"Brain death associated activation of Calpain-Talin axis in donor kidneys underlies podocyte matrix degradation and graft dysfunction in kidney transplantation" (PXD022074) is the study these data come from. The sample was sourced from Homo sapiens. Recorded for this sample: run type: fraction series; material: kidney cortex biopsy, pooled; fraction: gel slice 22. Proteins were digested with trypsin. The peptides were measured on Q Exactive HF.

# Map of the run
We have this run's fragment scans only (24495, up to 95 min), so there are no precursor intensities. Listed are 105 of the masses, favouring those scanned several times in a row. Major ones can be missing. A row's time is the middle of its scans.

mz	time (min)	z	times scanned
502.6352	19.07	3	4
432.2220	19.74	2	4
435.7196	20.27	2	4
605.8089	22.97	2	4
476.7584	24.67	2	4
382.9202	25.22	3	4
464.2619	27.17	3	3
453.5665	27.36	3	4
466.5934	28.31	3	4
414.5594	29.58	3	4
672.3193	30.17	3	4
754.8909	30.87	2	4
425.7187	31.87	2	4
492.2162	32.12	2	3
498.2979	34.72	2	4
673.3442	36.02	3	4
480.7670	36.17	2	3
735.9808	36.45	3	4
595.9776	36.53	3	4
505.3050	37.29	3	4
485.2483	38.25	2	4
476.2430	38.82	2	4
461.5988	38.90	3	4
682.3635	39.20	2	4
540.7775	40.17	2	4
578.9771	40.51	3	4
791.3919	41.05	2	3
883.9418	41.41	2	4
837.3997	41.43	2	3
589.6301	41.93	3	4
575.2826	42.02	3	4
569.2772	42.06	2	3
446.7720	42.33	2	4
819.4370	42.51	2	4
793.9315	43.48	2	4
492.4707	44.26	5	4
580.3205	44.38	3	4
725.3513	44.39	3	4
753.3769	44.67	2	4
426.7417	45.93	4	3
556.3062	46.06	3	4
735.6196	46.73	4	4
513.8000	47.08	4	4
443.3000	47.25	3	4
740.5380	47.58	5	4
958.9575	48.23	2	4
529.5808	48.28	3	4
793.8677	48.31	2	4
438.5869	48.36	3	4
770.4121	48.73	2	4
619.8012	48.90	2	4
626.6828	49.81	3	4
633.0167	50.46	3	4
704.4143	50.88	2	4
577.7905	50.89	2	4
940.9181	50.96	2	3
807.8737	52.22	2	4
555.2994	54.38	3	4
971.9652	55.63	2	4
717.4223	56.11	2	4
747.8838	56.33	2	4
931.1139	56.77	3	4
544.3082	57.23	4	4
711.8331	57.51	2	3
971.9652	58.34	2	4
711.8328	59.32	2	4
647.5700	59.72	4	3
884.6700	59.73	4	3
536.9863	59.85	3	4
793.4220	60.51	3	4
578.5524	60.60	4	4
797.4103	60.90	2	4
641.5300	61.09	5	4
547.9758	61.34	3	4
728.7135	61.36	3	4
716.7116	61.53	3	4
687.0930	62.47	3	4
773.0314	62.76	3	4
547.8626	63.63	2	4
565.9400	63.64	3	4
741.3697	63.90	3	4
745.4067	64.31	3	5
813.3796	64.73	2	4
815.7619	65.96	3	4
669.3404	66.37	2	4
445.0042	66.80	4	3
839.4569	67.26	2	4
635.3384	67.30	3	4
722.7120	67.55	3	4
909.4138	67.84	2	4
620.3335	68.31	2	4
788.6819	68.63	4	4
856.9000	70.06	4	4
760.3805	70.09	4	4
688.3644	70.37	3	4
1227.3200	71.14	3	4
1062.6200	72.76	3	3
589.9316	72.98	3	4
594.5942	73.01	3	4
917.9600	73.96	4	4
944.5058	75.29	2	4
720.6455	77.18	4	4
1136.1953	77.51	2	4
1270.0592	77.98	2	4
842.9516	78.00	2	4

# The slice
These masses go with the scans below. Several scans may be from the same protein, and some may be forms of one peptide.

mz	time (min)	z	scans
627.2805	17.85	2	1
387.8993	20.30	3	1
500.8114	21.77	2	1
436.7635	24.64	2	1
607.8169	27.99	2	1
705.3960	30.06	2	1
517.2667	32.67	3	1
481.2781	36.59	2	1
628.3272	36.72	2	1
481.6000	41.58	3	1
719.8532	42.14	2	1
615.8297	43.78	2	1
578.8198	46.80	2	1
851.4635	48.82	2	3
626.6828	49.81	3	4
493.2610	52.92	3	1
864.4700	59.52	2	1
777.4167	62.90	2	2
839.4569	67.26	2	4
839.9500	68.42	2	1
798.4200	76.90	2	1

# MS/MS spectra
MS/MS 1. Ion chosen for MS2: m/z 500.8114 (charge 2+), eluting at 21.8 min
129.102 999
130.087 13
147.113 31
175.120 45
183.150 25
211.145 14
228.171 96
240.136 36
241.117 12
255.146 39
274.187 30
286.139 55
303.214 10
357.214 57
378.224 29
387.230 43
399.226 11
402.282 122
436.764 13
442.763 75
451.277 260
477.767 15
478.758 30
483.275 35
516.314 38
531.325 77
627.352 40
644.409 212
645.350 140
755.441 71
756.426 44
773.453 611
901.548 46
Assigned peaks: y1 at 147.113, y2 at 303.214, y3 at 402.282, y4 at 531.325, y5 at 644.409, y6 at 773.453, y6²⁺ at 387.230, y7 at 901.548, y7²⁺ at 451.277, b2 at 228.171, b3 at 357.214, y1-H2O at 129.102, y1-NH3 at 130.087, y6-H2O at 755.441, y6-NH3 at 756.426, y6-H2O²⁺ at 378.224, y7-NH3²⁺ at 442.763, b2-NH3 at 211.145
Best match: VKELEVRK, probability 99%
Source protein: NADH dehydrogenase [ubiquinone] 1 beta subcomplex subunit 5, mitochondrial (NDUFB5, O43674)

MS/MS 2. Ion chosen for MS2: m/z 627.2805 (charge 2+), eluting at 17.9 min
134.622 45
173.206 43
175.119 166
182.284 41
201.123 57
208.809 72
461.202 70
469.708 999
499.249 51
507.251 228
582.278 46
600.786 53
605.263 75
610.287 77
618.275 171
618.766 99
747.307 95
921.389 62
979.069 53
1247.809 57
Assigned peaks: y1 at 175.119, y5 at 507.251, y8²⁺ at 469.708, b2 at 201.123, b6 at 747.307, y8-NH3 at 921.389, p-H2O²⁺ at 618.275, p-NH3²⁺ at 618.766
Best match: VTDC(cam)RDTGSSR, probability 90%
Source protein: Ribonuclease 4 (RNASE4, P34096)

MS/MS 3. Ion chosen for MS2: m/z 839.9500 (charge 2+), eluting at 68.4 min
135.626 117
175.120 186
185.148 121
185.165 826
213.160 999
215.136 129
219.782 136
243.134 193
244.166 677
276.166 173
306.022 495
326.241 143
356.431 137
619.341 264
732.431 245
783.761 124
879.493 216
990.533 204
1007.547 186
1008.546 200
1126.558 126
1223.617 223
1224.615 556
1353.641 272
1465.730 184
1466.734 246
Assigned peaks: y1 at 175.120, y2 at 276.166, y5 at 619.341, y6 at 732.431, y7 at 879.493, y8 at 1008.546, y10 at 1224.615, y11 at 1353.641, y12 at 1466.734, b2 at 213.160, b3 at 326.241, y8-H2O at 990.533, a2 at 185.165, int(LE) at 243.134
Best match: VLLESEQ(deam)FLTELTR, probability 85%
Source protein: Signal recognition particle 14 kDa protein (SRP14, P37108)

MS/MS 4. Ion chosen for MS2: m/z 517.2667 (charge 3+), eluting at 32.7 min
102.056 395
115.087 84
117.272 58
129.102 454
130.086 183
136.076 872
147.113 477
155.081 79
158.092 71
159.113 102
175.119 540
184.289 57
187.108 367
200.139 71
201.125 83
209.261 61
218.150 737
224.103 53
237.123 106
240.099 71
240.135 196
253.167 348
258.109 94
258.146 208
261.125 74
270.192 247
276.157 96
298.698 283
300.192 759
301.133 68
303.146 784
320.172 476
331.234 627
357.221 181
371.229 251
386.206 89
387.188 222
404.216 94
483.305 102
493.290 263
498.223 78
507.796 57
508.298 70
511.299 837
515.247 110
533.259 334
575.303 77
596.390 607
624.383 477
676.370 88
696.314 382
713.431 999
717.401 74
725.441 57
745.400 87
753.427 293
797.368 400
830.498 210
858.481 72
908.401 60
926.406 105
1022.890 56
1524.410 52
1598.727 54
Assigned peaks: y1 at 147.113, y2 at 276.157, y3 at 404.216, y4 at 533.259, y5 at 696.314, y6 at 797.368, y7 at 926.406, b2 at 270.192, b5 at 511.299, b6 at 624.383, b7 at 753.427, y1-H2O at 129.102, y1-NH3 at 130.086, y2-H2O at 258.146, y3-H2O at 386.206, y3-NH3 at 387.188, y4-H2O at 515.247, y7-H2O at 908.401, b2-NH3 at 253.167, b3-H2O²⁺ at 175.119, b5-H2O at 493.290, a5 at 483.305, a6 at 596.390, int(PG) at 155.081, int(SI) at 201.125, int(EQ-H2O) at 240.099, int(EQ) at 258.109, imm E at 102.056, imm Y at 136.076
Best match: LRPGSIETYEQEK, probability 99%
Source protein: Dual specificity protein phosphatase 23 (DUSP23, Q9BVJ7)

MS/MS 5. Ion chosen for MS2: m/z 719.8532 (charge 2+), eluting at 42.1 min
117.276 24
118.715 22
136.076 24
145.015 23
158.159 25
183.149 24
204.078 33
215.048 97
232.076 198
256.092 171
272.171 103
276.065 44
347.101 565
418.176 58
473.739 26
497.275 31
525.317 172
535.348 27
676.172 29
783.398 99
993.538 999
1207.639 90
Assigned peaks: y2 at 272.171, y5 at 525.317, y7 at 783.398, y9 at 993.538, y9²⁺ at 497.275, y11 at 1207.639, b2 at 232.076, b3 at 347.101, a2 at 204.078, int(C(cam)D) at 276.065
Best match: AC(cam)DVPIEEGPVPR, probability 99%
Source protein: Glyoxalase domain-containing protein 5 (GLOD5, A6NK44)

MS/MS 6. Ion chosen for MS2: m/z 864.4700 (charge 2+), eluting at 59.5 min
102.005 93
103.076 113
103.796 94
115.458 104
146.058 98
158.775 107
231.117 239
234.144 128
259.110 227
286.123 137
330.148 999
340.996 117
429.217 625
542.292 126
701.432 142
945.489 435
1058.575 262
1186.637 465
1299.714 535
Assigned peaks: y8 at 945.489, y9 at 1058.575, y10 at 1186.637, y11 at 1299.714, b2 at 259.110, b3 at 330.148, b4 at 429.217, b5 at 542.292, a2 at 231.117
Best match: (+26)-TMAVLQIEAEKAELR, probability 40%
Source protein: NADH dehydrogenase [ubiquinone] 1 beta subcomplex subunit 5, mitochondrial (NDUFB5, O43674), if the peptide is right

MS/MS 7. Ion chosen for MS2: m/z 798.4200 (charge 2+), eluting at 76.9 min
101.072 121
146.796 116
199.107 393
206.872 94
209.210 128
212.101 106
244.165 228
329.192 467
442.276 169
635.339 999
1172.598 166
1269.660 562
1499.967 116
Assigned peaks: y3 at 329.192, y4 at 442.276, y11 at 1269.660, y11²⁺ at 635.339, b2 at 199.107, int(PN) at 212.101, imm Q at 101.072
Best match: (ac)-GVQPPNFSWVLPGR, probability 90%
Source protein: Dual specificity protein phosphatase 23 (DUSP23, Q9BVJ7)

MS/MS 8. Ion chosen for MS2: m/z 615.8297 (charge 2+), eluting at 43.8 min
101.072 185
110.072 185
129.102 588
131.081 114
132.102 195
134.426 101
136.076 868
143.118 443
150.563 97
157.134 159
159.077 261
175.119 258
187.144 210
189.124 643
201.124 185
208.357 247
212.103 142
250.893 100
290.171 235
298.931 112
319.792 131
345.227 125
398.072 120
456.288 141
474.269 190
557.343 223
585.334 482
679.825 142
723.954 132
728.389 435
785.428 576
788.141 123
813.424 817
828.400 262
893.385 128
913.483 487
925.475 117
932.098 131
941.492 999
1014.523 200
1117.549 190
Assigned peaks: y1 at 132.102, y2 at 189.124, y3 at 290.171, y10 at 1117.549, b2 at 201.124, b4 at 456.288, b5 at 585.334, b7 at 813.424, b8 at 941.492, a5 at 557.343, a7 at 785.428, imm Q at 101.072
Best match: ISVREPMQTGI, probability 99%
Source protein: ATP synthase F(1) complex subunit alpha, mitochondrial (ATP5F1A, P25705)

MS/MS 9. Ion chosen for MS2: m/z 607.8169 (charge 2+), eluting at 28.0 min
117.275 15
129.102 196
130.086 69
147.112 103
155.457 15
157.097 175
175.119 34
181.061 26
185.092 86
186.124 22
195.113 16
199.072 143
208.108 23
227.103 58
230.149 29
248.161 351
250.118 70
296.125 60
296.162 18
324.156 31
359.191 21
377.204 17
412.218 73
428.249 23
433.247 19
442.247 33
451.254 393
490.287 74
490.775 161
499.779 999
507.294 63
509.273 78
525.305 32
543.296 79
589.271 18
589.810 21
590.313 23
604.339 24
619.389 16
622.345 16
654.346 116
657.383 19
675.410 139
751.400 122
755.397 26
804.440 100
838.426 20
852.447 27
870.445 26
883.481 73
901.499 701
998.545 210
Assigned peaks: y1 at 147.112, y2 at 248.161, y3 at 377.204, y4 at 490.287, y6 at 675.410, y7 at 804.440, y8 at 901.499, y8²⁺ at 451.254, y9 at 998.545, y9²⁺ at 499.779, y10²⁺ at 543.296, b8 at 838.426, y1-H2O at 129.102, y1-NH3 at 130.086, y2-H2O at 230.149, y3-H2O at 359.191, y8-H2O at 883.481, y8-H2O²⁺ at 442.247, y9-H2O²⁺ at 490.775, b2-H2O at 199.072, b3-H2O at 296.125, int(SP-CO) at 157.097, int(SP) at 185.092, int(GK) at 186.124, int(PP) at 195.113, int(PE) at 227.103, int(PPE) at 324.156, int(PEGK) at 412.218, int(EGKL) at 428.249, int(PPEGK) at 509.273, int(PEGKL) at 525.305, int(PEGKLE) at 654.346
Best match: (ac)-SSPPEGKLETK, probability 99%
Source protein: Death-associated protein 1 (DAP, P51397)

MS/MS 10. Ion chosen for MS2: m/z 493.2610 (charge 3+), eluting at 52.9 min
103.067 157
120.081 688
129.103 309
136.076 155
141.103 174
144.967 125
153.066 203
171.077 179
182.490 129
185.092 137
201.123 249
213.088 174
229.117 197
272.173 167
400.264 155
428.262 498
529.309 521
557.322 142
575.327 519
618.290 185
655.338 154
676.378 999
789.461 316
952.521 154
Assigned peaks: y2 at 272.173, y3 at 400.264, y4 at 529.309, y5 at 676.378, y6 at 789.461, y7 at 952.521, y10²⁺ at 655.338, a2 at 141.103, int(PD-CO) at 185.092, int(DL-CO) at 201.123, int(PD) at 213.088, int(DL) at 229.117, imm F at 120.081, imm Y at 136.076
Best match: APDLEYLFEKPR, probability 99%
Source protein: Succinate dehydrogenase assembly factor 2, mitochondrial (SDHAF2, Q9NX18)

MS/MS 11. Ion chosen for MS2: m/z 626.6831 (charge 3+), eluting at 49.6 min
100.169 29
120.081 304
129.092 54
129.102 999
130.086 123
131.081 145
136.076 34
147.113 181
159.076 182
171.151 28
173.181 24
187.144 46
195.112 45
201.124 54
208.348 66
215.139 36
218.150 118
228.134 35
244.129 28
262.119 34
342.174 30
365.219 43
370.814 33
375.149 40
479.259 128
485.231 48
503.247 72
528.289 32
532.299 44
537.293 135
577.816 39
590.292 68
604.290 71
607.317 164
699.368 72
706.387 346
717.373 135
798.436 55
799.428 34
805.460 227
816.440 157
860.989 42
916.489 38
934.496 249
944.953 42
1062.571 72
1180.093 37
Assigned peaks: y1 at 147.113, y2 at 218.150, y3 at 365.219, y4 at 479.259, y5 at 607.317, y6 at 706.387, y7 at 805.460, y8 at 934.496, b2 at 159.076, b4 at 375.149, b5 at 503.247, b6 at 604.290, b7 at 717.373, b8 at 816.440, b10²⁺ at 537.293, y1-H2O at 129.102, y1-NH3 at 130.086, y2-NH3 at 201.124, y5-NH3 at 590.292, y8-H2O at 916.489, b5-H2O at 485.231, b7-H2O at 699.368, b8-H2O at 798.436, b8-NH3 at 799.428, b10-H2O²⁺ at 528.289, b11-H2O²⁺ at 577.816, a2 at 131.081, int(TL-CO) at 187.144, int(TL) at 215.139, int(VQ) at 228.134, int(DK) at 244.129, int(NF) at 262.119, int(VQN) at 342.174, imm F at 120.081
Best match: TGTDKTLVKEVVQNFAK, probability 99%
Source protein: Coactosin-like protein (COTL1, Q14019)

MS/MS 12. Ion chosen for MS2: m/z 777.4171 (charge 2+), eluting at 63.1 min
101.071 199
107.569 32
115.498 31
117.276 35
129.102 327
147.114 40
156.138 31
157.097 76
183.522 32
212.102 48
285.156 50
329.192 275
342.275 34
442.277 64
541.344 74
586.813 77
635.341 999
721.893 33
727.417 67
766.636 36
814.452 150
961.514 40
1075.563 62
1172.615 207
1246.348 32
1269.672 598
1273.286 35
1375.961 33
Relative to scan 7, the neutral mass is about 42.01 Da lighter. The peaks in common include scan 7's y3, y4, y11 and y11²⁺. Moved by the same mass: that scan's b2 to 157.097.
Assigned peaks: y3 at 329.192, y4 at 442.277, y5 at 541.344, y6 at 727.417, y7 at 814.452, y8 at 961.514, y9 at 1075.563, y10 at 1172.615, y10²⁺ at 586.813, y11 at 1269.672, y11²⁺ at 635.341, b2 at 157.097, b3 at 285.156, a2 at 129.102, int(PN) at 212.102, imm Q at 101.071
Best match: GVQPPNFSWVLPGR, probability 99%
Source protein: Dual specificity protein phosphatase 23 (DUSP23, Q9BVJ7)

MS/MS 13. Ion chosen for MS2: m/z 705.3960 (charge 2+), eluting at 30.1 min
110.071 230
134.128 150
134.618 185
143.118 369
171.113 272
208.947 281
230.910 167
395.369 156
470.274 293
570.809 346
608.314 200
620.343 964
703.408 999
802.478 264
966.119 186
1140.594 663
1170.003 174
Assigned peaks: y7 at 703.408, y8 at 802.478, y9²⁺ at 470.274, y12²⁺ at 570.809, y13²⁺ at 620.343, b2 at 171.113, b7 at 608.314, a2 at 143.118, imm H at 110.071
Best match: AVVGGSHVSTAAVVR, probability 90%
Source protein: Probable D-lactate dehydrogenase, mitochondrial (LDHD, Q86WU2)

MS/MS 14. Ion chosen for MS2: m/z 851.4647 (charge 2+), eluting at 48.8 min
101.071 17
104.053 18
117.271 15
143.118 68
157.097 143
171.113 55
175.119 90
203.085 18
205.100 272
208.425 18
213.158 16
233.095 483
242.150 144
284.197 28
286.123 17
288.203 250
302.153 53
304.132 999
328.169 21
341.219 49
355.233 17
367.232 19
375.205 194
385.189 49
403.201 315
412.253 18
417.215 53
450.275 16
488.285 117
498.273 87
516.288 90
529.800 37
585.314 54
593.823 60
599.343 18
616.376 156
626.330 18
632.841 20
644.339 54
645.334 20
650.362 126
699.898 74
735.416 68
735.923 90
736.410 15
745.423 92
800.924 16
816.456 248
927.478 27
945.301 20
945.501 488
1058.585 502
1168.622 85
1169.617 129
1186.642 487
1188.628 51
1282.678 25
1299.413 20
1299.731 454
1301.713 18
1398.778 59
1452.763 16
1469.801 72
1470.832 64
Assigned peaks: y1 at 175.119, y2 at 288.203, y4 at 488.285, y5 at 616.376, y6 at 745.423, y7 at 816.456, y8 at 945.501, y9 at 1058.585, y9²⁺ at 529.800, y10 at 1186.642, y10²⁺ at 593.823, y11 at 1299.731, y11²⁺ at 650.362, y12 at 1398.778, y12²⁺ at 699.898, y13²⁺ at 735.416, y14²⁺ at 800.924, b2 at 233.095, b3 at 304.132, b4 at 403.201, b5 at 516.288, b6 at 644.339, y5-NH3 at 599.343, y8-H2O at 927.478, y10-H2O at 1168.622, y10-NH3 at 1169.617, y10-NH3²⁺ at 585.314, y11-NH3 at 1282.678, b3-H2O at 286.123, b4-H2O at 385.189, b5-H2O at 498.273, b6-H2O at 626.330, a2 at 205.100, a4 at 375.205, int(AV-CO) at 143.118, int(AV) at 171.113, int(MA) at 203.085, int(VL) at 213.158, int(LQ) at 242.150, int(AVL) at 284.197, int(MAV) at 302.153, int(VLQ) at 341.219, int(LQI) at 355.233, int(AVLQ) at 412.253, imm Q at 101.071, imm M at 104.053, y13²⁺ M+1 at 735.923
Best match: TMAVLQIEAEKAELR, probability 99%
Source protein: NADH dehydrogenase [ubiquinone] 1 beta subcomplex subunit 5, mitochondrial (NDUFB5, O43674)

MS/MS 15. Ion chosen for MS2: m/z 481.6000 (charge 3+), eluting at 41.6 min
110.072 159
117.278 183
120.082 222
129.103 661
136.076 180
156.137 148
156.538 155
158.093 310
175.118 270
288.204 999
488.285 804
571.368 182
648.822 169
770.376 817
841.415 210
Assigned peaks: y1 at 175.118, y2 at 288.204, y4 at 488.285, b8 at 770.376, b9 at 841.415, y1-NH3 at 158.093
Best match: ERGLAAGDAIAEIR with an M+1 precursor, probability 90%
Source protein: Dual specificity protein phosphatase 23 (DUSP23, Q9BVJ7)

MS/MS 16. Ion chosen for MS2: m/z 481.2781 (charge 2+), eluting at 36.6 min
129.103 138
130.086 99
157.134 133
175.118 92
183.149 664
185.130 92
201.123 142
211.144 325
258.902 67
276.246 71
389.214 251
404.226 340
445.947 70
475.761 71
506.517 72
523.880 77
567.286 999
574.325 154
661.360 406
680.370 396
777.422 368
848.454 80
Assigned peaks: y1 at 175.118, y4 at 404.226, y5 at 567.286, y6 at 680.370, y7 at 777.422, y7²⁺ at 389.214, y8 at 848.454, b2 at 185.130, a2 at 157.134, int(PL-CO) at 183.149, int(PL) at 211.144
Best match: LAPLYASAR, probability 99%
Source protein: Leukotriene C4 synthase (LTC4S, Q16873)

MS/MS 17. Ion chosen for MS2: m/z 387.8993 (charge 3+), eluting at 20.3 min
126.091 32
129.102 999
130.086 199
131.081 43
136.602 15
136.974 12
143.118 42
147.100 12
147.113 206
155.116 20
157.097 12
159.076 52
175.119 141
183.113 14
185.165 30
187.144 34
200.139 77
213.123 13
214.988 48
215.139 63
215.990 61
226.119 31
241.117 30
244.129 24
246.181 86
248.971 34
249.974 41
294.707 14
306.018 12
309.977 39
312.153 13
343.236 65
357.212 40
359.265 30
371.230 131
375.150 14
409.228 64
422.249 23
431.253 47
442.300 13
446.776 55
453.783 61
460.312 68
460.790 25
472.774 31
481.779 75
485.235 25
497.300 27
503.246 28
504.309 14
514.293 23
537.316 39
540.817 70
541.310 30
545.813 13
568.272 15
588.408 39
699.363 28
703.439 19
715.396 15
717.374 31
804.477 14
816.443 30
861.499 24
Assigned peaks: y1 at 147.113, y2 at 246.181, y3 at 359.265, y4 at 460.312, y5 at 588.408, y5²⁺ at 294.707, y6 at 703.439, y7 at 804.477, y8 at 861.499, y8²⁺ at 431.253, y9²⁺ at 481.779, b2 at 200.139, y1-H2O at 129.102, y1-NH3 at 130.086, y4-H2O at 442.300, y8-H2O²⁺ at 422.249, y9-H2O²⁺ at 472.774, y10-NH3²⁺ at 537.316, b2-NH3 at 183.113, int(KTL) at 343.236, int(TGTD) at 375.150
Best match: AKTGTDKTLVK, probability 99%
Source protein: Coactosin-like protein (COTL1, Q14019)

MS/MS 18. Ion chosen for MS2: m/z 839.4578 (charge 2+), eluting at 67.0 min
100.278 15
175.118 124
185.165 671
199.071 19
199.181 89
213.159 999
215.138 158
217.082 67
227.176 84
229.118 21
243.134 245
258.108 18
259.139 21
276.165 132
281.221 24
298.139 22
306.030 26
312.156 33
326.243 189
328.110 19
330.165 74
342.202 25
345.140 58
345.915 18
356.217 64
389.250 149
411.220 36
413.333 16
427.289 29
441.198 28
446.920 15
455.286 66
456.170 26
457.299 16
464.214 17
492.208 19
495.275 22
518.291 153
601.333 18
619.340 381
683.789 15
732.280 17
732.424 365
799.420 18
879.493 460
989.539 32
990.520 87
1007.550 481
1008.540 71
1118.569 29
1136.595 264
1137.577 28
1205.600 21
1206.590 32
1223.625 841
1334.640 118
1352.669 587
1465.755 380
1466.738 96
Relative to scan 3, the neutral mass is about 0.98 Da lighter. Shared peaks include scan 3's b2, b3, y1, y2, y5, y6 and y7. Moved by the same mass: that scan's y8 to 1007.550, y10 to 1223.625, y11 to 1352.669, y12 to 1465.755.
Assigned peaks: y1 at 175.118, y2 at 276.165, y3 at 389.250, y4 at 518.291, y5 at 619.340, y6 at 732.424, y7 at 879.493, y8 at 1007.550, y9 at 1136.595, y10 at 1223.625, y11 at 1352.669, y12 at 1465.755, b2 at 213.159, b3 at 326.243, b4 at 455.286, b7 at 799.420, y2-NH3 at 259.139, y5-H2O at 601.333, y8-H2O at 989.539, y8-NH3 at 990.520, y8-H2O²⁺ at 495.275, y10-NH3 at 1206.590, a2 at 185.165, a4 at 427.289, int(ES-H2O) at 199.071, int(LL-CO) at 199.181, int(LT) at 215.138, int(ES) at 217.082, int(LL) at 227.176, int(LE) at 243.134, int(EQ) at 258.108, int(LES-H2O) at 312.156, int(LES) at 330.165, int(SEQ) at 345.140, int(LLE) at 356.217, int(SEQF) at 492.208
Best match: VLLESEQFLTELTR, probability 99%
Source protein: Signal recognition particle 14 kDa protein (SRP14, P37108)

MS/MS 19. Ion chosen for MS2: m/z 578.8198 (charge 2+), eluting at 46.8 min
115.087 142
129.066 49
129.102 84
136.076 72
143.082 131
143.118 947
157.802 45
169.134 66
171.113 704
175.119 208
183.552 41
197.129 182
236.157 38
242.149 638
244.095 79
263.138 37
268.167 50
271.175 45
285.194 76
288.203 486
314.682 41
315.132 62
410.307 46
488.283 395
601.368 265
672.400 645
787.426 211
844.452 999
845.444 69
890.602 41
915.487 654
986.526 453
Assigned peaks: y1 at 175.119, y2 at 288.203, y4 at 488.283, y5 at 601.368, y6 at 672.400, y7 at 787.426, y8 at 844.452, y9 at 915.487, y10 at 986.526, b2 at 171.113, b3 at 242.149, y2-NH3 at 271.175, a2 at 143.118, int(AA-CO) at 115.087, int(AG) at 129.066, int(AA) at 143.082, int(AGD) at 244.095, int(AAGD) at 315.132
Best match: GLAAGDAIAEIR, probability 99%
Source protein: Dual specificity protein phosphatase 23 (DUSP23, Q9BVJ7)

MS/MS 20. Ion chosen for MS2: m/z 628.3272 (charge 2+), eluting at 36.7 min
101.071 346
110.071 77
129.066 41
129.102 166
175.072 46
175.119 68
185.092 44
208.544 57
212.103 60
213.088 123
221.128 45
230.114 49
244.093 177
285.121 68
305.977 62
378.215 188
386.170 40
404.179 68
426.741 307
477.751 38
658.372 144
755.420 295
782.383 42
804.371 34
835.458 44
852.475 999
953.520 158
Assigned peaks: y1 at 175.119, y5 at 658.372, y6 at 755.420, y6²⁺ at 378.215, y7 at 852.475, y7²⁺ at 426.741, y8 at 953.520, b2 at 175.072, b4 at 404.179, y7-NH3 at 835.458, b3-H2O at 285.121, b4-H2O at 386.170, int(QT-H2O) at 212.103, int(QT) at 230.114, imm Q at 101.071
Best match: SSQTPPPC(cam)LIR, probability 99%
Source protein: Glyoxalase domain-containing protein 5 (GLOD5, A6NK44)

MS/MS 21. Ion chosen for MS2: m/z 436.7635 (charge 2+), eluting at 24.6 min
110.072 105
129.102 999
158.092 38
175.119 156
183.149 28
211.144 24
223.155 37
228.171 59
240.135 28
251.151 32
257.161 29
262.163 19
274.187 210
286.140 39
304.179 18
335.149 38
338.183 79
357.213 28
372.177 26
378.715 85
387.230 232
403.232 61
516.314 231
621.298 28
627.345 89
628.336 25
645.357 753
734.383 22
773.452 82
Relative to scan 1, the neutral mass is about 128.10 Da lighter. The peaks in common include that scan's b2 and b3. Shifted by that mass: scan 1's y2 to 175.119 (y1 here), y3 to 274.187 (y2 here), y4 to 403.232 (y3 here), y5 to 516.314 (y4 here), y6 to 645.357 (y5 here).
Assigned peaks: y1 at 175.119, y2 at 274.187, y3 at 403.232, y4 at 516.314, y5 at 645.357, y6 at 773.452, y6²⁺ at 387.230, b2 at 228.171, b3 at 357.213, y1-NH3 at 158.092, y2-NH3 at 257.161, y5-H2O at 627.345, y5-NH3 at 628.336, y6-NH3²⁺ at 378.715, b2-NH3 at 211.144, int(ELE) at 372.177
Best match: VKELEVR, probability 99%
Source protein: NADH dehydrogenase [ubiquinone] 1 beta subcomplex subunit 5, mitochondrial (NDUFB5, O43674) (or a close relative)

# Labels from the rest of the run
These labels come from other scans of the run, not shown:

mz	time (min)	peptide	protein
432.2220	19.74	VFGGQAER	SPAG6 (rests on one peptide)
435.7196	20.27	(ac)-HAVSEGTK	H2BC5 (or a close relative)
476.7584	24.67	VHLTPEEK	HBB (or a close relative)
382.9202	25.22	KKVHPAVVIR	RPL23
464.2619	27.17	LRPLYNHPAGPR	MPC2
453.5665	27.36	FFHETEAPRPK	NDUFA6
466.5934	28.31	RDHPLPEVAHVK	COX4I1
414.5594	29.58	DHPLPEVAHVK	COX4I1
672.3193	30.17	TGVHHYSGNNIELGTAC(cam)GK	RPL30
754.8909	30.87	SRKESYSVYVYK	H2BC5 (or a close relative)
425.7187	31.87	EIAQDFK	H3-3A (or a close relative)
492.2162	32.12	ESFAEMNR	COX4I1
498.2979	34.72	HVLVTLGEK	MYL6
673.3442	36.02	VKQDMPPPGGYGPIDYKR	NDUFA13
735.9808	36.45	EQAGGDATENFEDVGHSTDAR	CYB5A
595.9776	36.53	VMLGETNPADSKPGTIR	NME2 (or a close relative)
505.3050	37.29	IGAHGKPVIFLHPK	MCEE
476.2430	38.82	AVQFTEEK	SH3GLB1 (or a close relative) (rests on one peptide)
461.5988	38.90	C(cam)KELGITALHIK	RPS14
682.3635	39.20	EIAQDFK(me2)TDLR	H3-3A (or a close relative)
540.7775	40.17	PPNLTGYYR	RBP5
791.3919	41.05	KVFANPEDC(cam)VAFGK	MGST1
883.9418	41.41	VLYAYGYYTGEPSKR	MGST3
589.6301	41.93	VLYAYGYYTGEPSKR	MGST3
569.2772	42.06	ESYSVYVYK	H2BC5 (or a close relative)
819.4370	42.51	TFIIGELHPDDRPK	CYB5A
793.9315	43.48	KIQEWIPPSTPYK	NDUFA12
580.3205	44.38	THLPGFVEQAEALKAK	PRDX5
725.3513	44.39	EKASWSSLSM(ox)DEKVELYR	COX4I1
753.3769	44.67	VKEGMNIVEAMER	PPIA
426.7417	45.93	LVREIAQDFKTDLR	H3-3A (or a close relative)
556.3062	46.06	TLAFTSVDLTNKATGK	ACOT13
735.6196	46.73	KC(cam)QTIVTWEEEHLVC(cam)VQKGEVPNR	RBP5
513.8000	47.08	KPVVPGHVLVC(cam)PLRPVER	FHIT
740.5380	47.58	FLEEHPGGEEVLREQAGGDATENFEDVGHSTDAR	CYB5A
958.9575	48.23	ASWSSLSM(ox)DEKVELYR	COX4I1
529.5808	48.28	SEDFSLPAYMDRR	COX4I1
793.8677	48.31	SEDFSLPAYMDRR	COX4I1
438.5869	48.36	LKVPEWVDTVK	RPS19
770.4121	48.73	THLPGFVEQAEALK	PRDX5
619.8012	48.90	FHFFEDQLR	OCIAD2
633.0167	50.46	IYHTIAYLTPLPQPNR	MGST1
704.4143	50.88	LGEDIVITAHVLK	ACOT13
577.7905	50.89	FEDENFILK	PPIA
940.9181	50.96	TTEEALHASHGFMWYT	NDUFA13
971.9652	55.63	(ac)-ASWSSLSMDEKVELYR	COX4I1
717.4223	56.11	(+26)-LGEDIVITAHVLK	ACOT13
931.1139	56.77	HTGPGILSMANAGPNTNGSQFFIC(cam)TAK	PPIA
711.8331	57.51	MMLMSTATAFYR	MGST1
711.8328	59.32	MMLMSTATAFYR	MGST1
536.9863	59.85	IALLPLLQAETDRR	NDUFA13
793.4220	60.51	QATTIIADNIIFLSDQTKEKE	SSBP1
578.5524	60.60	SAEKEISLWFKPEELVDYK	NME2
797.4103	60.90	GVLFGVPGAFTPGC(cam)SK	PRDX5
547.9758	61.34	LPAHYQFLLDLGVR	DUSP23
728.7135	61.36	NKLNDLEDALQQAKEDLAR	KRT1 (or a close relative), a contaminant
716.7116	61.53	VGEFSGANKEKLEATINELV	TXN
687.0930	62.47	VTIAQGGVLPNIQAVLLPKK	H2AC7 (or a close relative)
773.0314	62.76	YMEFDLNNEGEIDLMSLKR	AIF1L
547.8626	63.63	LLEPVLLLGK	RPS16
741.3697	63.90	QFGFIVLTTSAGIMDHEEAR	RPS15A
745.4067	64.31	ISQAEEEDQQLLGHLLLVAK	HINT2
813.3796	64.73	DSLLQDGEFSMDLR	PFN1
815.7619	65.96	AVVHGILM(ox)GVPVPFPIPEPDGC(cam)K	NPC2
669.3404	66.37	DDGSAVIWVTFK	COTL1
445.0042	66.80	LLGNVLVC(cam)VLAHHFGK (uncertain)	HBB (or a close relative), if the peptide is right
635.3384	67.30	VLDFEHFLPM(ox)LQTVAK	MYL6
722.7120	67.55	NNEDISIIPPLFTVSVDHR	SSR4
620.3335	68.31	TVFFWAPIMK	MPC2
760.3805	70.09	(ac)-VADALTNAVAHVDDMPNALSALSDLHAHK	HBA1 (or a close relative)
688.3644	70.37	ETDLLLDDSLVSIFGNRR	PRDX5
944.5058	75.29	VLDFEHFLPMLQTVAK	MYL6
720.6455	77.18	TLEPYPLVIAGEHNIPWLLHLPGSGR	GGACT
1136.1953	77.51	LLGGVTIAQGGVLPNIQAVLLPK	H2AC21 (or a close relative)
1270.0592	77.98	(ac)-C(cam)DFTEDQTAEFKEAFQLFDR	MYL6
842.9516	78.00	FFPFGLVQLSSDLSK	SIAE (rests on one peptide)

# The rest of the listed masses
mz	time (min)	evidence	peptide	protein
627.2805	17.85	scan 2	VTDC(cam)RDTGSSR	RNASE4
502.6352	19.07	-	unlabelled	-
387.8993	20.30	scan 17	AKTGTDKTLVK	COTL1
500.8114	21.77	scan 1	VKELEVRK	NDUFB5
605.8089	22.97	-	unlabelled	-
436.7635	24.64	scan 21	VKELEVR	NDUFB5 (or a close relative)
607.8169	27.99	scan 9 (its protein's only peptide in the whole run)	(ac)-SSPPEGKLETK	DAP (rests on one peptide)
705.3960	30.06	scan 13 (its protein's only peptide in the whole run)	AVVGGSHVSTAAVVR	LDHD (rests on one peptide)
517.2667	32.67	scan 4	LRPGSIETYEQEK	DUSP23
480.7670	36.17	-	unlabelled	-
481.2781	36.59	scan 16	LAPLYASAR	LTC4S
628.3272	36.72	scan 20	SSQTPPPC(cam)LIR	GLOD5
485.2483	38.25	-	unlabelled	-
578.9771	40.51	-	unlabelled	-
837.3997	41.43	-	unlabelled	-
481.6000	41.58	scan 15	ERGLAAGDAIAEIR with an M+1 precursor	DUSP23
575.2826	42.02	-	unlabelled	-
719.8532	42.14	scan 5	AC(cam)DVPIEEGPVPR	GLOD5
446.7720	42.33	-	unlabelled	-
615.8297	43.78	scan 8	ISVREPMQTGI	ATP5F1A
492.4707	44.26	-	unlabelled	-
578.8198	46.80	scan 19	GLAAGDAIAEIR	DUSP23
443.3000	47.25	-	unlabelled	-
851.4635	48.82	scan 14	TMAVLQIEAEKAELR	NDUFB5
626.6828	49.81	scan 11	TGTDKTLVKEVVQNFAK	COTL1
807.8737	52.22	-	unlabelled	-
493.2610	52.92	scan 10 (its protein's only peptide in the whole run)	APDLEYLFEKPR	SDHAF2 (rests on one peptide)
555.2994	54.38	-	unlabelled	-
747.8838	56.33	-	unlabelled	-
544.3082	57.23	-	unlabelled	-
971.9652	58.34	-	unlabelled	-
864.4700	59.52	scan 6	(+26)-TMAVLQIEAEKAELR (only a guess)	NDUFB5, if the peptide is right
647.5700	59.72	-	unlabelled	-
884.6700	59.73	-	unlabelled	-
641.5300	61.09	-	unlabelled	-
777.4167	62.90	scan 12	GVQPPNFSWVLPGR	DUSP23
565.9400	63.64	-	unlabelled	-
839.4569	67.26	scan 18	VLLESEQFLTELTR	SRP14
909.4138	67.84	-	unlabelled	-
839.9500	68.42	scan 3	VLLESEQ(deam)FLTELTR	SRP14
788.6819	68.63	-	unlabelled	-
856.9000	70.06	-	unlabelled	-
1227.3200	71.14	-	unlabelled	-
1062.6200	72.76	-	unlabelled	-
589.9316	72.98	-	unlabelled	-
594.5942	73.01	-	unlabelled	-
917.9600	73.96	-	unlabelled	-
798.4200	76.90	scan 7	(ac)-GVQPPNFSWVLPGR	DUSP23

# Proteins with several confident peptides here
- Scans 1, 14 and 21: 3 peptides of NADH dehydrogenase [ubiquinone] 1 beta subcomplex subunit 5, mitochondrial (NDUFB5, O43674). These scans cover residues 136-158 of its 189 residues. 1 of the peptides could also come from a close relative. Scan 6 may belong here too.
- Scans 4, 7, 12, 15 and 19: 4 peptides of Dual specificity protein phosphatase 23 (DUSP23, Q9BVJ7). These scans cover residues 2-15, 113-126 and 128-140 of its 150 residues.
- Scans 5 and 20: 2 peptides of Glyoxalase domain-containing protein 5 (GLOD5, A6NK44). These scans cover residues 26-36 and 120-132 of its 160 residues.
- Scans 11 and 17: 2 peptides of Coactosin-like protein (COTL1, Q14019). These scans cover residues 92-110 of its 142 residues.